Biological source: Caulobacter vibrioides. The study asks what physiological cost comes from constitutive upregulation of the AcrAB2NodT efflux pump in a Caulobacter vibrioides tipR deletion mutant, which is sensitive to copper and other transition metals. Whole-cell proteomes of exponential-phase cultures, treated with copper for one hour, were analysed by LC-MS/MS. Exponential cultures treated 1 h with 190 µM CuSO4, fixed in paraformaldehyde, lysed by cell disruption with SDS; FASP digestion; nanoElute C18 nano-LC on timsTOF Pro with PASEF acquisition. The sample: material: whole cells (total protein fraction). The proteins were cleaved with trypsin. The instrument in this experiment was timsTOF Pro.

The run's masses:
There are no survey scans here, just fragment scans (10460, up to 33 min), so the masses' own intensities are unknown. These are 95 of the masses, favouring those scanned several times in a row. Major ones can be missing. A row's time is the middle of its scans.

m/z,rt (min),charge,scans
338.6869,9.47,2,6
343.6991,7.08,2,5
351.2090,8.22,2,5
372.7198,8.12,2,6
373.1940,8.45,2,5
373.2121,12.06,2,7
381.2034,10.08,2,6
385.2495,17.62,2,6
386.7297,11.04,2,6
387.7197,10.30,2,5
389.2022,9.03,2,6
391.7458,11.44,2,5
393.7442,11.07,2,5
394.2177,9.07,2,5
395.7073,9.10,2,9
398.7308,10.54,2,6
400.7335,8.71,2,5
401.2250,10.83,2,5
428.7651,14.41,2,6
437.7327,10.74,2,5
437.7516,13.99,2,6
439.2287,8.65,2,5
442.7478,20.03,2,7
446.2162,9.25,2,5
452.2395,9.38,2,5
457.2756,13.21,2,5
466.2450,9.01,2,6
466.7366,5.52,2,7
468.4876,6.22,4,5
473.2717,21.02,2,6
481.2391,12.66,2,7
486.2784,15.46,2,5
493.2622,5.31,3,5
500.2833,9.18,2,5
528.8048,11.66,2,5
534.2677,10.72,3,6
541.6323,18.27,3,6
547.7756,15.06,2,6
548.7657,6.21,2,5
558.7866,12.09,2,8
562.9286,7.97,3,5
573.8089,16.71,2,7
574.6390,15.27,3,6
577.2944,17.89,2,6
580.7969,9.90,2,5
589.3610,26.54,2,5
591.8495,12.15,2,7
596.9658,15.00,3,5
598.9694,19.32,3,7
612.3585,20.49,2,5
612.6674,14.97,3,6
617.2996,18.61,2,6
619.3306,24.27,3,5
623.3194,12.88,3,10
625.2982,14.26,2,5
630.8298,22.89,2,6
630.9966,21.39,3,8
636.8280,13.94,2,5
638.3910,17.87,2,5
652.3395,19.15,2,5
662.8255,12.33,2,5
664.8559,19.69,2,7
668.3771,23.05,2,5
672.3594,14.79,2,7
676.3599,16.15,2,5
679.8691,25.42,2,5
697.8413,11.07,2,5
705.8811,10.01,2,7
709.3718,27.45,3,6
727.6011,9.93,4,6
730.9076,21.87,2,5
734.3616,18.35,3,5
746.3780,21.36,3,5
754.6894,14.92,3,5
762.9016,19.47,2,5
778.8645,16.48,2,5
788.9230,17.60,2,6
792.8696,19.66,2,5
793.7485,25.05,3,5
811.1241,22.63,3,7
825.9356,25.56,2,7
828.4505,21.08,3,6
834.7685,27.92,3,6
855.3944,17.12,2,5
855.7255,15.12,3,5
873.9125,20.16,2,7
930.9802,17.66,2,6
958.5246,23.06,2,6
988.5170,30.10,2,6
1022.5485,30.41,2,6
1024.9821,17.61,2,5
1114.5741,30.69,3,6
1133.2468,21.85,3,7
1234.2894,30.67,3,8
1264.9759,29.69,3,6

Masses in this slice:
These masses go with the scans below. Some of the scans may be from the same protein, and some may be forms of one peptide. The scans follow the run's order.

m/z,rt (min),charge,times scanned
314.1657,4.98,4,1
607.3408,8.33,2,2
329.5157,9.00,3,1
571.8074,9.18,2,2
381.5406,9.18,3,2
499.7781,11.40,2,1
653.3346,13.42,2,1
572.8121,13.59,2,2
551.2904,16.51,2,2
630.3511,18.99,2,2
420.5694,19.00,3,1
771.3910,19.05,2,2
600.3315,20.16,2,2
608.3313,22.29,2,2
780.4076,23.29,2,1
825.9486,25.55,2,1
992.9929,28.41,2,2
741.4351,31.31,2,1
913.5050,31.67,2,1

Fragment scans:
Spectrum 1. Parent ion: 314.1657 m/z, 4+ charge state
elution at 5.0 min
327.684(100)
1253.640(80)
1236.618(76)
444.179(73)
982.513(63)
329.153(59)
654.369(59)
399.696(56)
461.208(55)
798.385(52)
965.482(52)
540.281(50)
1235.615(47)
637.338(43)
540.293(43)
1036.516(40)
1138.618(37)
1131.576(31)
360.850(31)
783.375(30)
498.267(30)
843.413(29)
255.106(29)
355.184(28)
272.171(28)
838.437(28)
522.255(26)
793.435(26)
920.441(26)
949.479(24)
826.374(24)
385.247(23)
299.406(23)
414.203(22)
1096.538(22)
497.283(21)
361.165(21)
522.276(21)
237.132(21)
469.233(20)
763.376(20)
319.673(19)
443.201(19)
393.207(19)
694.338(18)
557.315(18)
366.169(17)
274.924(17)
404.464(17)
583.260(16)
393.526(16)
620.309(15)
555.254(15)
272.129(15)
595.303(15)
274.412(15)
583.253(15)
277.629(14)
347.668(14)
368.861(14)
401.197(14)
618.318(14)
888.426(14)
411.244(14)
Assignment: DRGDRPERPR
P(correct): 0.99
Protein: Small ribosomal subunit protein bS6 (rpsF, Q9A7Q1)
Ion assignments: 255.106 (b2-NH3) | 272.171 (y2) | 327.684 (y5++) | 329.153 (b3) | 411.244 (y3-NH3) | 444.179 (b4) | 540.281 (b9++) | 540.293 (y4-NH3) | 557.315 (y4) | 583.260 (b5-NH3) | 637.338 (y5-NH3) | 654.369 (y5) | 793.435 (y6-NH3) | 798.385 (a7) | 826.374 (b7) | 965.482 (y8-NH3) | 982.513 (y8) | 1138.618 (y9) | 1253.640 (prec)

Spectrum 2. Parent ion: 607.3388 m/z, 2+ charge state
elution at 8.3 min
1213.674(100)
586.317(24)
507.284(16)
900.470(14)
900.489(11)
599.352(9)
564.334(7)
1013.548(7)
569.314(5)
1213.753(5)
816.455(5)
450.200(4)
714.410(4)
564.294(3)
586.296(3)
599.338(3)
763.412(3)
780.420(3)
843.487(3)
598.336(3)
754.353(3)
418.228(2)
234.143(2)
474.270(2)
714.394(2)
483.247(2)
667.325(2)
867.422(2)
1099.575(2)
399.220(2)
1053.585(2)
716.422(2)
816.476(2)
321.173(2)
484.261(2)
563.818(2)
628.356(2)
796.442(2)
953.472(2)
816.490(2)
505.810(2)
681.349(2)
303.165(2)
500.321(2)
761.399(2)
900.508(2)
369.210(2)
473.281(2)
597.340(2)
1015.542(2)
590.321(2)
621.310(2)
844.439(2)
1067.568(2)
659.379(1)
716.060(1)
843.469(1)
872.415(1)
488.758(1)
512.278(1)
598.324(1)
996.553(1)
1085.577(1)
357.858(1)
Assignment: SLIGEKPAPSSK
P(correct): 0.99
Protein: Thioredoxin (trxA, A0A290MUG8)
Ion assignments: 234.143 (y2) | 303.165 (y3-H2O) | 321.173 (y3) | 418.228 (y4) | 507.284 (y10++) | 563.818 (y11++) | 586.317 (y6) | 598.336 (prec-H2O++) | 628.356 (b6) | 714.410 (y7) | 796.442 (b8) | 843.469 (y8) | 900.470 (y9) | 996.553 (y10-NH3) | 1013.548 (y10) | 1067.568 (b11) | 1213.674 (prec)

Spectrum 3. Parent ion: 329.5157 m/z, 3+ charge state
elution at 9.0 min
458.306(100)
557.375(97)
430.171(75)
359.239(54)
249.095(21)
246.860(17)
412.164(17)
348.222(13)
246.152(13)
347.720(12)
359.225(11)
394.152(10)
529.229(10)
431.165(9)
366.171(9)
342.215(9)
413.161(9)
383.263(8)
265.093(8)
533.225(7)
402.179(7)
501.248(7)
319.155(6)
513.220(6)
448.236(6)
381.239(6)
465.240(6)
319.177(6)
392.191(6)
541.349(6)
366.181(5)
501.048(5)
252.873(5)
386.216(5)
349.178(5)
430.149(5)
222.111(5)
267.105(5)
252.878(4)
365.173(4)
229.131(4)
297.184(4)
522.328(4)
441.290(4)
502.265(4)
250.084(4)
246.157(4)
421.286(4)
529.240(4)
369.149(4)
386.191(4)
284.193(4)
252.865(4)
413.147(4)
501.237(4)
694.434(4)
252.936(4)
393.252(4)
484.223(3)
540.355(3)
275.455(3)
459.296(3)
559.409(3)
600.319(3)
Assignment: YEHVVIAR
P(correct): 0.98
Protein: Small ribosomal subunit protein bS6 (rpsF, Q9A7Q1)
Ion assignments: 229.131 (y2-NH3) | 246.157 (y2) | 342.215 (y3-NH3) | 347.720 (y6++) | 359.239 (y3) | 383.263 (int VVIA) | 402.179 (a3) | 412.164 (b3-H2O) | 430.171 (b3) | 458.306 (y4) | 465.240 (int EHVV) | 529.240 (b4) | 557.375 (y5) | 694.434 (y6)

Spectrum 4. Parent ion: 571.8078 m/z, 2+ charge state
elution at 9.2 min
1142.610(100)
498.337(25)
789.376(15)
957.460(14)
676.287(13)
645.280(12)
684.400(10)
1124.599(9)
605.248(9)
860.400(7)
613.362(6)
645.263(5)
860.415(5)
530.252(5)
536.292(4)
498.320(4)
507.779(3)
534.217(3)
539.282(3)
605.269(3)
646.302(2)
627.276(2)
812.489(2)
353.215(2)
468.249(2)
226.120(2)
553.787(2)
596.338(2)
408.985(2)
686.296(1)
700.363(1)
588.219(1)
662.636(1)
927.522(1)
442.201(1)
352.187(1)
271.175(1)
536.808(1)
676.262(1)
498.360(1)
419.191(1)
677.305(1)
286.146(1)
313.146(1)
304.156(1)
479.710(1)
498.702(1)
Assignment: AGSDKADPLIR
P(correct): 0.99
Protein: Beta-barrel assembly machine subunit BamF (CC_0699, Q9AAA7)
Ion assignments: 271.175 (y2-NH3) | 498.337 (y4) | 507.779 (y9++) | 530.252 (b6) | 536.292 (y10++) | 596.338 (y5-NH3) | 613.362 (y5) | 627.276 (b7-H2O) | 645.280 (b7) | 684.400 (y6) | 812.489 (y7) | 927.522 (y8) | 1142.610 (prec)
Likely also present: ADPALAADDER (2+), giving 539.282 (b6) | 605.248 (y5) | 676.287 (y6) | 860.400 (y8) | 957.460 (y9)

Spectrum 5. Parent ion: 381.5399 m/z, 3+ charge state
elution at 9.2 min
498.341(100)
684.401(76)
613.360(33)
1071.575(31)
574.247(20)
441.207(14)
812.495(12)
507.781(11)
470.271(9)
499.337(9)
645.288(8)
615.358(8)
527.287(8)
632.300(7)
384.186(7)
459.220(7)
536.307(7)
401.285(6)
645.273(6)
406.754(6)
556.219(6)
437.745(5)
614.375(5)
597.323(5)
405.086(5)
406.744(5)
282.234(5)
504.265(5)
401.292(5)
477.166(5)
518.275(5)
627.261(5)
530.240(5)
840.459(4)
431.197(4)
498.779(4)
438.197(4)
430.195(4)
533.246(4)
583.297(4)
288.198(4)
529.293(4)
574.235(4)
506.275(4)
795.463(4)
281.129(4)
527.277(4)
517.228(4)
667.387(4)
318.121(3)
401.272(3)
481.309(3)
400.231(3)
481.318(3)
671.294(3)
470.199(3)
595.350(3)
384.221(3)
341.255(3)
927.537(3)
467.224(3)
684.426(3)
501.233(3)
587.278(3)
Same neutral mass as scan 4, in a different charge state and at about the same time. Recurring here: scan 4's b7, y4, y5, y6, y7, y8 and y9++.
Assignment: AGSDKADPLIR
P(correct): 0.99
Protein: Beta-barrel assembly machine subunit BamF (CC_0699, Q9AAA7)
Ion assignments: 288.198 (y2) | 401.285 (y3) | 406.754 (y7++) | 430.195 (int DKAD) | 441.207 (b5-H2O) | 459.220 (b5) | 481.309 (y4-NH3) | 498.341 (y4) | 498.779 (y9-H2O++) | 507.781 (y9++) | 527.287 (y10-H2O++) | 595.350 (y5-H2O) | 613.360 (y5) | 645.288 (b7) | 667.387 (y6-NH3) | 684.401 (y6) | 795.463 (y7-NH3) | 812.495 (y7) | 927.537 (y8) | 1071.575 (y10)

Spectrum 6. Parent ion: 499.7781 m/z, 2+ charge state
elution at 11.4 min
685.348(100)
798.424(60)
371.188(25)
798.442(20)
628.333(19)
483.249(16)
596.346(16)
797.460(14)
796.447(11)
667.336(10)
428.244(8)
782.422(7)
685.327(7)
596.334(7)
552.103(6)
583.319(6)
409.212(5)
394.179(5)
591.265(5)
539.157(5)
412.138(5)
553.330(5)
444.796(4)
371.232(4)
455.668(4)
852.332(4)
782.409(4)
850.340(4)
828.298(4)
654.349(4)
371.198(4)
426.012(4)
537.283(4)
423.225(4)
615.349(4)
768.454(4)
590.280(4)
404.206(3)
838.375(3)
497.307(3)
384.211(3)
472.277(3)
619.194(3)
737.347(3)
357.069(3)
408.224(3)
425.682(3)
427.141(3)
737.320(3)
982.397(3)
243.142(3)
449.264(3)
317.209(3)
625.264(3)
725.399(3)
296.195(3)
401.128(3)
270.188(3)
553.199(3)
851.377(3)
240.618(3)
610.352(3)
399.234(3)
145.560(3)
Against scan 2, the neutral mass is about 215.12 Da lighter. Recurring here: that scan's b8. Moved by the same mass: that scan's y6 to 371.188 (y4 here), y8 to 628.333 (y6 here), y9 to 685.348 (y7 here), y10 to 798.442 (y8 here).
Assignment: SLIGEKPAPS
P(correct): 0.98
Protein: Thioredoxin (trxA, A0A290MUG8)
Ion assignments: 296.195 (b3-H2O) | 371.188 (y4) | 371.232 (b4) | 610.352 (b6-H2O) | 628.333 (y6) | 667.336 (y7-H2O) | 685.348 (y7) | 796.447 (b8) | 798.442 (y8)

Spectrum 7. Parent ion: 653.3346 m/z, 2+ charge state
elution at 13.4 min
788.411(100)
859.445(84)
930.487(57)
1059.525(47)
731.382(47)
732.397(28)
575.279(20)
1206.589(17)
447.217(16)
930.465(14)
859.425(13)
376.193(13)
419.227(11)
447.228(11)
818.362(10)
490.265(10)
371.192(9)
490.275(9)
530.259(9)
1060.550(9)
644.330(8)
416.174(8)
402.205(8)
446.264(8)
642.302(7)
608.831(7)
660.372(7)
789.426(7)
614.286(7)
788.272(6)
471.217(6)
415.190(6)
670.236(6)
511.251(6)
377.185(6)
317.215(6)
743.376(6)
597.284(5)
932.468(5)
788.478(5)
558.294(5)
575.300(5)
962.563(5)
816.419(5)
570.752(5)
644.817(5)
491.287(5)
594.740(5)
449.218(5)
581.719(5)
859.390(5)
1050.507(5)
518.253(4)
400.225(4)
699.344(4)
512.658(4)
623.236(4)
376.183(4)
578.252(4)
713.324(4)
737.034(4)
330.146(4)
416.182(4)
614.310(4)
Assignment: VFEAAGPTSEVAK
P(correct): 0.99
Protein: Thioredoxin (trxA, A0A290MUG8)
Ion assignments: 317.215 (y3) | 376.183 (b3) | 419.227 (a4) | 446.264 (y4) | 447.228 (b4) | 490.265 (a5) | 518.253 (b5) | 530.259 (y11++) | 575.279 (b6) | 644.330 (prec-H2O++) | 644.817 (prec-NH3++) | 731.382 (y7) | 788.411 (y8) | 859.445 (y9) | 930.487 (y10) | 1059.525 (y11) | 1206.589 (y12)

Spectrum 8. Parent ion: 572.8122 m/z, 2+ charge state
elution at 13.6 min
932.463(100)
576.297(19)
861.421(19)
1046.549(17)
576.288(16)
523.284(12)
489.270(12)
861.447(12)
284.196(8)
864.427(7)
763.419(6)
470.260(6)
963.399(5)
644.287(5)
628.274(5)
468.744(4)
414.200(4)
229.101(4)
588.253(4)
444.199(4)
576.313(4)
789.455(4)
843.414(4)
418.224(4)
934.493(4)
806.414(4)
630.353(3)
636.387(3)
Assignment: VLADAGASVWR
P(correct): 0.85
Protein: Pectate lyase (B7Z12_08160, A0A258D7S5)
Ion assignments: 284.196 (b3) | 470.260 (b5) | 523.284 (y10++) | 843.414 (y8-H2O) | 861.421 (y8) | 932.463 (y9)

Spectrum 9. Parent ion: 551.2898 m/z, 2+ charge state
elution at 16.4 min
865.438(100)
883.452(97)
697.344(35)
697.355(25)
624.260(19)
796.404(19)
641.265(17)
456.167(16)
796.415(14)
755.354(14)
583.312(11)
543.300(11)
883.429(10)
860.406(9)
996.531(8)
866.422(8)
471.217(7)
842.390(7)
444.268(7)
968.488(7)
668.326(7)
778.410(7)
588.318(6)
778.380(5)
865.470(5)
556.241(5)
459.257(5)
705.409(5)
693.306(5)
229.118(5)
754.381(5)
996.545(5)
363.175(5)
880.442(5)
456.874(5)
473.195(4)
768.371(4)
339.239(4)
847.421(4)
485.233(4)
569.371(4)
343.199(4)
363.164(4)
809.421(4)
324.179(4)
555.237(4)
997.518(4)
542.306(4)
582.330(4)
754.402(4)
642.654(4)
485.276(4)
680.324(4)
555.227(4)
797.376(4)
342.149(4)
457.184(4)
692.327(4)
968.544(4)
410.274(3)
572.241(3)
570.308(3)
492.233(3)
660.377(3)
Assignment: KLPDGADVSLS
P(correct): 0.99
Protein: Beta sliding clamp (dnaN, P0CAU5)
Ion assignments: 339.239 (b3) | 555.237 (int PDGADV) | 582.330 (b6) | 680.324 (b7-NH3) | 697.355 (b7) | 778.410 (b8-H2O) | 796.415 (b8) | 842.390 (y9-H2O) | 860.406 (y9) | 865.438 (b9-H2O) | 866.422 (b9-NH3) | 883.452 (b9) | 968.544 (a10) | 996.531 (b10)

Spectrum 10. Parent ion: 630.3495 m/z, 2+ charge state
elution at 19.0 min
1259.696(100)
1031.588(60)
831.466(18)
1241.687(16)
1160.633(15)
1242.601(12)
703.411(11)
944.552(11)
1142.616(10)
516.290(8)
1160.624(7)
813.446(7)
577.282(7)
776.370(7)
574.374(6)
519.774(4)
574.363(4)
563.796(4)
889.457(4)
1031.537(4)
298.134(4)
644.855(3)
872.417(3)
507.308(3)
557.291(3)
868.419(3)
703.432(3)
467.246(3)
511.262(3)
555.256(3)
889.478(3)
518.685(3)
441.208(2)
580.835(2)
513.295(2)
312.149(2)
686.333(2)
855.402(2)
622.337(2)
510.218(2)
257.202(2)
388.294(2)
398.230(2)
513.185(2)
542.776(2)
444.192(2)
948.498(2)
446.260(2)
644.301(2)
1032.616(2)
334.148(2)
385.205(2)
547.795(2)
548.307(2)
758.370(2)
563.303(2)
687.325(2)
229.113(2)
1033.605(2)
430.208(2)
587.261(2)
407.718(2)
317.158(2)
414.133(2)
Assignment: VESIQEWLKK
P(correct): 0.99
Protein: Small ribosomal subunit protein bS16 (rpsP, P58122)
Ion assignments: 298.134 (b3-H2O) | 388.294 (y3) | 516.290 (y8++) | 557.291 (b5) | 574.374 (y4) | 686.333 (b6) | 703.411 (y5) | 813.446 (y6-H2O) | 831.466 (y6) | 855.402 (b7-NH3) | 872.417 (b7) | 944.552 (y7) | 1031.588 (y8) | 1142.616 (y9-H2O) | 1160.633 (y9) | 1259.696 (prec)

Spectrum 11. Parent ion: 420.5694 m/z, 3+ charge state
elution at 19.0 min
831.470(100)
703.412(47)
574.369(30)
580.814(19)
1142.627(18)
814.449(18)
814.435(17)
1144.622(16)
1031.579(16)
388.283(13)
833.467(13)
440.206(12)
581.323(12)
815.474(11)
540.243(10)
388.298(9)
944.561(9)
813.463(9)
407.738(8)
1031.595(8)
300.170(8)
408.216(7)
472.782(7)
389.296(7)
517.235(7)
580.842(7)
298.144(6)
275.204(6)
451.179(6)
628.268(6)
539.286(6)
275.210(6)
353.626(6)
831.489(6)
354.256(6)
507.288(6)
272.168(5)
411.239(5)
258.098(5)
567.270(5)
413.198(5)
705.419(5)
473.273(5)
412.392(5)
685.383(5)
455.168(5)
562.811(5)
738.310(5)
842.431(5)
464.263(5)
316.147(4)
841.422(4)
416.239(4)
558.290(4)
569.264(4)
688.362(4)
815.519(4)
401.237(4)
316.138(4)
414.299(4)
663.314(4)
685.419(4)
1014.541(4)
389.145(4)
The same neutral mass as scan 10, at another charge and at about the same time. Shared peaks include that scan's y3, y4, y5, y6, y7 and y8.
Assignment: VESIQEWLKK
P(correct): 0.99
Protein: Small ribosomal subunit protein bS16 (rpsP, P58122)
Ion assignments: 275.210 (y2) | 298.144 (b3-H2O) | 300.170 (int WL) | 316.147 (b3) | 388.298 (y3) | 416.239 (y6++) | 464.263 (y7-NH3++) | 472.782 (y7++) | 507.288 (y8-H2O++) | 539.286 (b5-H2O) | 574.369 (y4) | 580.814 (y9++) | 703.412 (y5) | 813.463 (y6-H2O) | 814.449 (y6-NH3) | 831.470 (y6) | 944.561 (y7) | 1031.595 (y8) | 1142.627 (y9-H2O)

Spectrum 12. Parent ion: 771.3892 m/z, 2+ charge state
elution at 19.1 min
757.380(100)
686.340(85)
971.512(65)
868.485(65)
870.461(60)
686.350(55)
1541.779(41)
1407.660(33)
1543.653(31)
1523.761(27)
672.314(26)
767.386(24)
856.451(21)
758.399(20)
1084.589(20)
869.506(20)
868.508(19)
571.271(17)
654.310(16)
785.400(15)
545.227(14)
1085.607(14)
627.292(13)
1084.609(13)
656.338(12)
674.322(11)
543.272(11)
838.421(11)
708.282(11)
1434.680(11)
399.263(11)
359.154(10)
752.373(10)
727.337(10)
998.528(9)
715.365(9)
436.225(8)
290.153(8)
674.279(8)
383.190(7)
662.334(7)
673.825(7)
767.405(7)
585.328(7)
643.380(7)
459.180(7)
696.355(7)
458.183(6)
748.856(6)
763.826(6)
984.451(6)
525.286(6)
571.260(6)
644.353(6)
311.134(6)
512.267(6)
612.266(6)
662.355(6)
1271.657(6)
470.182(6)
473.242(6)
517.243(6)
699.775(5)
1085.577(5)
Assignment: EAAGELTIAPEAVDR
P(correct): 0.90
Protein: Peptidase, M16 family (CC_2638, Q9A531)
Ion assignments: 311.134 (b4-H2O) | 458.183 (b5) | 543.272 (a6) | 571.271 (b6) | 654.310 (b7-H2O) | 662.355 (y13-H2O++) | 672.314 (b7) | 686.350 (y6) | 757.380 (y7) | 767.386 (b8-H2O) | 785.400 (b8) | 838.421 (b9-H2O) | 856.451 (b9) | 870.461 (y8) | 971.512 (y9) | 1084.609 (y10) | 1085.607 (y10 13C) | 1541.779 (prec)

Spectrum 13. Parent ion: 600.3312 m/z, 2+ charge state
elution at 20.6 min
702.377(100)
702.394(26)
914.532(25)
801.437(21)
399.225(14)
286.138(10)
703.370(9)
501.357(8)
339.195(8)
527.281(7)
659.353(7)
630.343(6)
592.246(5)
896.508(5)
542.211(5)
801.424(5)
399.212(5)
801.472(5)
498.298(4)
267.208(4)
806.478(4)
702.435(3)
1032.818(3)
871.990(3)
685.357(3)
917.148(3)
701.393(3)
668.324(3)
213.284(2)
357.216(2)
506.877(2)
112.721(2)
Assignment: ADVLVPTITDR
P(correct): 0.90
Protein: D-glycerate dehydrogenase (B7Z12_02355, A0A258DDE5)
Ion assignments: 286.138 (b3) | 399.225 (b4) | 498.298 (b5) | 685.357 (y6-NH3) | 702.377 (y6) | 801.437 (y7) | 896.508 (y8-H2O) | 914.532 (y8)

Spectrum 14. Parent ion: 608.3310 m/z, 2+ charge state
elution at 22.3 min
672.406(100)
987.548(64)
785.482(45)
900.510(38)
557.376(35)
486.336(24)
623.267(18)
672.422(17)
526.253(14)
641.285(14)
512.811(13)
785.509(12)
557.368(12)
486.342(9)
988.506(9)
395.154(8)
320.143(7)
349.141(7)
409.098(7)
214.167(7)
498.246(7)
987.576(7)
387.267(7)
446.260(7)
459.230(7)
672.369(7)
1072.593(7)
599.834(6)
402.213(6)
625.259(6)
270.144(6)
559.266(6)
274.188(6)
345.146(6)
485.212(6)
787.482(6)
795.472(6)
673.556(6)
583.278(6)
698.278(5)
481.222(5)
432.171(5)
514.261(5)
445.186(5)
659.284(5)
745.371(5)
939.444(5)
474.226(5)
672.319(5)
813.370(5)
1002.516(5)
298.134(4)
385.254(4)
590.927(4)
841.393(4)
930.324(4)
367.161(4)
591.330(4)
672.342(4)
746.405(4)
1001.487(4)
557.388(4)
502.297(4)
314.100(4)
Assignment: EVSDLDAVLVR
P(correct): 0.99
Protein: Peptidase, M16 family (CC_2638, Q9A531)
Ion assignments: 274.188 (y2) | 387.267 (y3) | 486.342 (y4) | 526.253 (b5-H2O) | 557.376 (y5) | 641.285 (b6-H2O) | 659.284 (b6) | 672.406 (y6) | 785.482 (y7) | 900.510 (y8) | 987.548 (y9)

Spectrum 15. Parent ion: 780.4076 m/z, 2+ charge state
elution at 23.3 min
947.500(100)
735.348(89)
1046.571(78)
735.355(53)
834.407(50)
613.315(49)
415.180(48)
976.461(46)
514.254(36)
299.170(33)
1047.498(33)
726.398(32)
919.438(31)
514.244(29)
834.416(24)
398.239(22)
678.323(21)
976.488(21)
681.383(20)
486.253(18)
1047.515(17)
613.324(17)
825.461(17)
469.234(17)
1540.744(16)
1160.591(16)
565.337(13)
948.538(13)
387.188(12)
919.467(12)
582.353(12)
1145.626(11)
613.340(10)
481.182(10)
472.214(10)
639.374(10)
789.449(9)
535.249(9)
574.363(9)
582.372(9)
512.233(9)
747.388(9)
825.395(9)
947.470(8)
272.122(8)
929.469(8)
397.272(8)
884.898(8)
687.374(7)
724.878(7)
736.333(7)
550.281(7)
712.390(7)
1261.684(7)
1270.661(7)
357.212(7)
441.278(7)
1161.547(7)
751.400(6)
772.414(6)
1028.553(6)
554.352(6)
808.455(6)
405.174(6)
Assignment: GDLEVVIVGDTTVDK
P(correct): 0.90
Protein: Peptidase, M16 family (CC_2638, Q9A531)
Ion assignments: 272.122 (int VGD) | 387.188 (a4) | 415.180 (b4) | 486.253 (a5) | 514.254 (b5) | 613.315 (b6) | 678.323 (y6) | 726.398 (b7) | 735.355 (y7) | 825.461 (b8) | 834.416 (y8) | 947.500 (y9) | 1028.553 (y10-H2O) | 1046.571 (y10) | 1145.626 (y11)
Likely also present: NALVIAGPEVDANFK (2+), giving 299.170 (b3) | 398.239 (b4) | 582.353 (b6) | 639.374 (b7) | 976.461 (y9) | 1047.498 (y10) | 1160.591 (y11)

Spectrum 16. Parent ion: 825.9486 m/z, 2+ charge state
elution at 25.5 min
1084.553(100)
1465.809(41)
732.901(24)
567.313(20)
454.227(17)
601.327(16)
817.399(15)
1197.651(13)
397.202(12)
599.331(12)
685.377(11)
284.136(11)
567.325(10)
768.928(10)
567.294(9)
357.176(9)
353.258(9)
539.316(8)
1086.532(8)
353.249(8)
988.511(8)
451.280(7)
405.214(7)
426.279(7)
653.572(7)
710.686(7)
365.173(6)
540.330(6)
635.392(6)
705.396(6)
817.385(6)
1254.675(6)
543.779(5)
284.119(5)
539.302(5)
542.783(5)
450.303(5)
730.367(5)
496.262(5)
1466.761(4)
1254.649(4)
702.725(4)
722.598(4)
Assignment: unidentified
Part of the spectrum fits: DAPIGLPGLSEPETVR (2+), giving 454.227 (b5) | 567.313 (b6) | 601.327 (y5) | 1197.651 (y11) | 1254.675 (y12)

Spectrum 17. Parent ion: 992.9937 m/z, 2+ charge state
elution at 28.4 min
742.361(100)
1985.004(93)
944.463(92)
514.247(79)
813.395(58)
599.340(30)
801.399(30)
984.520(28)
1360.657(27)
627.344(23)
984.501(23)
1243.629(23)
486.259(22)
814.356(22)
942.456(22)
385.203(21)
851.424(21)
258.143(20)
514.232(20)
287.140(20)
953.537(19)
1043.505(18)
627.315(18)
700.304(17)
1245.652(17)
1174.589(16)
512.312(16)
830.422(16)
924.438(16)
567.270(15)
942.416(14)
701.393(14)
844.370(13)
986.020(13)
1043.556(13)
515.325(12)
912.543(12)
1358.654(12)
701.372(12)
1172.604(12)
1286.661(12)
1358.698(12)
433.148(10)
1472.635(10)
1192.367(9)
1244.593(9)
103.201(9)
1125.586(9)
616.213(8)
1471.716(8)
Assignment: DGLVELDAEVNEADLGGIR
P(correct): 0.99
Protein: HlyD family secretion protein (CC_3196, Q9A3K7)
Ion assignments: 258.143 (a3) | 385.203 (b4) | 514.247 (b5) | 515.325 (y5) | 599.340 (a6) | 627.344 (b6) | 701.393 (y7) | 742.361 (b7) | 813.395 (b8) | 830.422 (y8) | 924.438 (b9-H2O) | 942.456 (b9) | 944.463 (y9) | 984.501 (prec-NH3++) | 1043.556 (y10) | 1172.604 (y11) | 1243.629 (y12) | 1358.654 (y13) | 1471.716 (y14)

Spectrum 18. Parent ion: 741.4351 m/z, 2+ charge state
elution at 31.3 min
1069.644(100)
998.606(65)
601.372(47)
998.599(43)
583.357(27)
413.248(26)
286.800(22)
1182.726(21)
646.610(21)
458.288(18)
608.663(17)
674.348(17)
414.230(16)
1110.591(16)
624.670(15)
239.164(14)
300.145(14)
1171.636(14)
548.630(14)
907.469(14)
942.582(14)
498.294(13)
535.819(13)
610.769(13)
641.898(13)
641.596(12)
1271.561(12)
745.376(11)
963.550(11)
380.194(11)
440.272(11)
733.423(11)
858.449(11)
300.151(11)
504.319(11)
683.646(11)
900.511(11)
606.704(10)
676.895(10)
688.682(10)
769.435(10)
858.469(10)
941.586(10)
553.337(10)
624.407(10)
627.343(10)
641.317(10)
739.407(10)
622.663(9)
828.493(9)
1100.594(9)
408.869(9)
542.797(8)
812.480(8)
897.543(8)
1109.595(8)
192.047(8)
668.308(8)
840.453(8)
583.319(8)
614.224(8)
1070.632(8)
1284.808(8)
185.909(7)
Assignment: AEVIAGLNLPMLIK
P(correct): 0.99
Protein: PTS fructose transporter subunit IIA (B7Z12_08880, A0A258D863)
Ion assignments: 300.151 (b3) | 504.319 (y4) | 583.357 (y11-NH3++) | 601.372 (y5) | 828.493 (y7) | 941.586 (y8) | 998.606 (y9) | 1069.644 (y10) | 1109.595 (b11) | 1182.726 (y11)

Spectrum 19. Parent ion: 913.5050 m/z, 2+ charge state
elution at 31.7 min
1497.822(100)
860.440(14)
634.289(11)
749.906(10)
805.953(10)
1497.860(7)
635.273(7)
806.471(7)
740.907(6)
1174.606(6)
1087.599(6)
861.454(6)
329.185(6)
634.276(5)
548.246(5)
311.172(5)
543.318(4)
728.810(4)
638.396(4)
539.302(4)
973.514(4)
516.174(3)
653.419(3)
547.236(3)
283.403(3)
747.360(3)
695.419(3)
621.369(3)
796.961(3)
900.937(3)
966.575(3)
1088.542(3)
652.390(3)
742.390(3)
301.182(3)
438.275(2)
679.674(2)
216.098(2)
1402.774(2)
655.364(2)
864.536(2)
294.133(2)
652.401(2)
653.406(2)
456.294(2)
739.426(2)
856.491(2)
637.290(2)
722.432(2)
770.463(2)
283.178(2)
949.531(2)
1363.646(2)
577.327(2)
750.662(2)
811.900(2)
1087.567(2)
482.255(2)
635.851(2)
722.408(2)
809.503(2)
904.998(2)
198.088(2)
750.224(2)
Assignment: NTIPILSNILLSAEGDR
P(correct): 0.99
Protein: Beta sliding clamp (dnaN, P0CAU5)
Ion assignments: 198.088 (b2-H2O) | 216.098 (b2) | 301.182 (a3) | 311.172 (b3-H2O) | 329.185 (b3) | 634.276 (y6) | 652.401 (b6) | 722.408 (b7-NH3) | 739.426 (b7) | 740.907 (y14-NH3++) | 747.360 (y7) | 796.961 (y15-H2O++) | 805.953 (y15++) | 856.491 (y16++) | 860.440 (y8) | 904.998 (prec-NH3++) | 949.531 (b9-NH3) | 966.575 (b9) | 973.514 (y9) | 1087.567 (y10) | 1174.606 (y11) | 1497.822 (y14)

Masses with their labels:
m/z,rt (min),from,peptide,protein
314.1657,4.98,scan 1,DRGDRPERPR,rpsF
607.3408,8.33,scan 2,SLIGEKPAPSSK,trxA
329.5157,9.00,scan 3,YEHVVIAR,rpsF
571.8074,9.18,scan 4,AGSDKADPLIR,Beta-barrel assembly machine subunit BamF (Q9AAA7)
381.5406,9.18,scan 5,AGSDKADPLIR,Beta-barrel assembly machine subunit BamF (Q9AAA7)
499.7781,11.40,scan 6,SLIGEKPAPS,trxA
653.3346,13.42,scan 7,VFEAAGPTSEVAK,trxA
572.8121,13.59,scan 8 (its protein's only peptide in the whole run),VLADAGASVWR,Pectate lyase (A0A258D7S5) (rests on one peptide)
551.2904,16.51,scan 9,KLPDGADVSLS,dnaN
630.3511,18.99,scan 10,VESIQEWLKK,rpsP
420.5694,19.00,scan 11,VESIQEWLKK,rpsP
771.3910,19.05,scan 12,EAAGELTIAPEAVDR,"Peptidase, M16 family (Q9A531)"
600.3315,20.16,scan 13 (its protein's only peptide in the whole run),ADVLVPTITDR,D-glycerate dehydrogenase (A0A258DDE5) (rests on one peptide)
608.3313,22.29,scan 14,EVSDLDAVLVR,"Peptidase, M16 family (Q9A531)"
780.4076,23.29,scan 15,GDLEVVIVGDTTVDK,"Peptidase, M16 family (Q9A531)"
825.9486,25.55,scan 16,unlabelled,-
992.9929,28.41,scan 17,DGLVELDAEVNEADLGGIR,HlyD family secretion protein (Q9A3K7)
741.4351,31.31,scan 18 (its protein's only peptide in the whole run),AEVIAGLNLPMLIK,PTS fructose transporter subunit IIA (A0A258D863) (rests on one peptide)
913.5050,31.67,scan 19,NTIPILSNILLSAEGDR,dnaN

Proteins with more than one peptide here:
- Scans 1 and 3: 2 peptides of Small ribosomal subunit protein bS6 (rpsF, Q9A7Q1). These scans cover residues 4-11 and 108-117 of its 126 residues.
- Scans 2, 6 and 7: 3 peptides of Thioredoxin (trxA, A0A290MUG8). These scans cover residues 2-13 and 275-287 of its 299 residues.
- Scans 9 and 19: 2 peptides of Beta sliding clamp (dnaN, P0CAU5). These scans cover residues 25-41 and 80-90 of its 372 residues.
- Scans 12, 14 and 15: 3 peptides of Peptidase, M16 family (CC_2638, Q9A531). These scans cover residues 185-199, 552-562 and 737-751 of its 976 residues.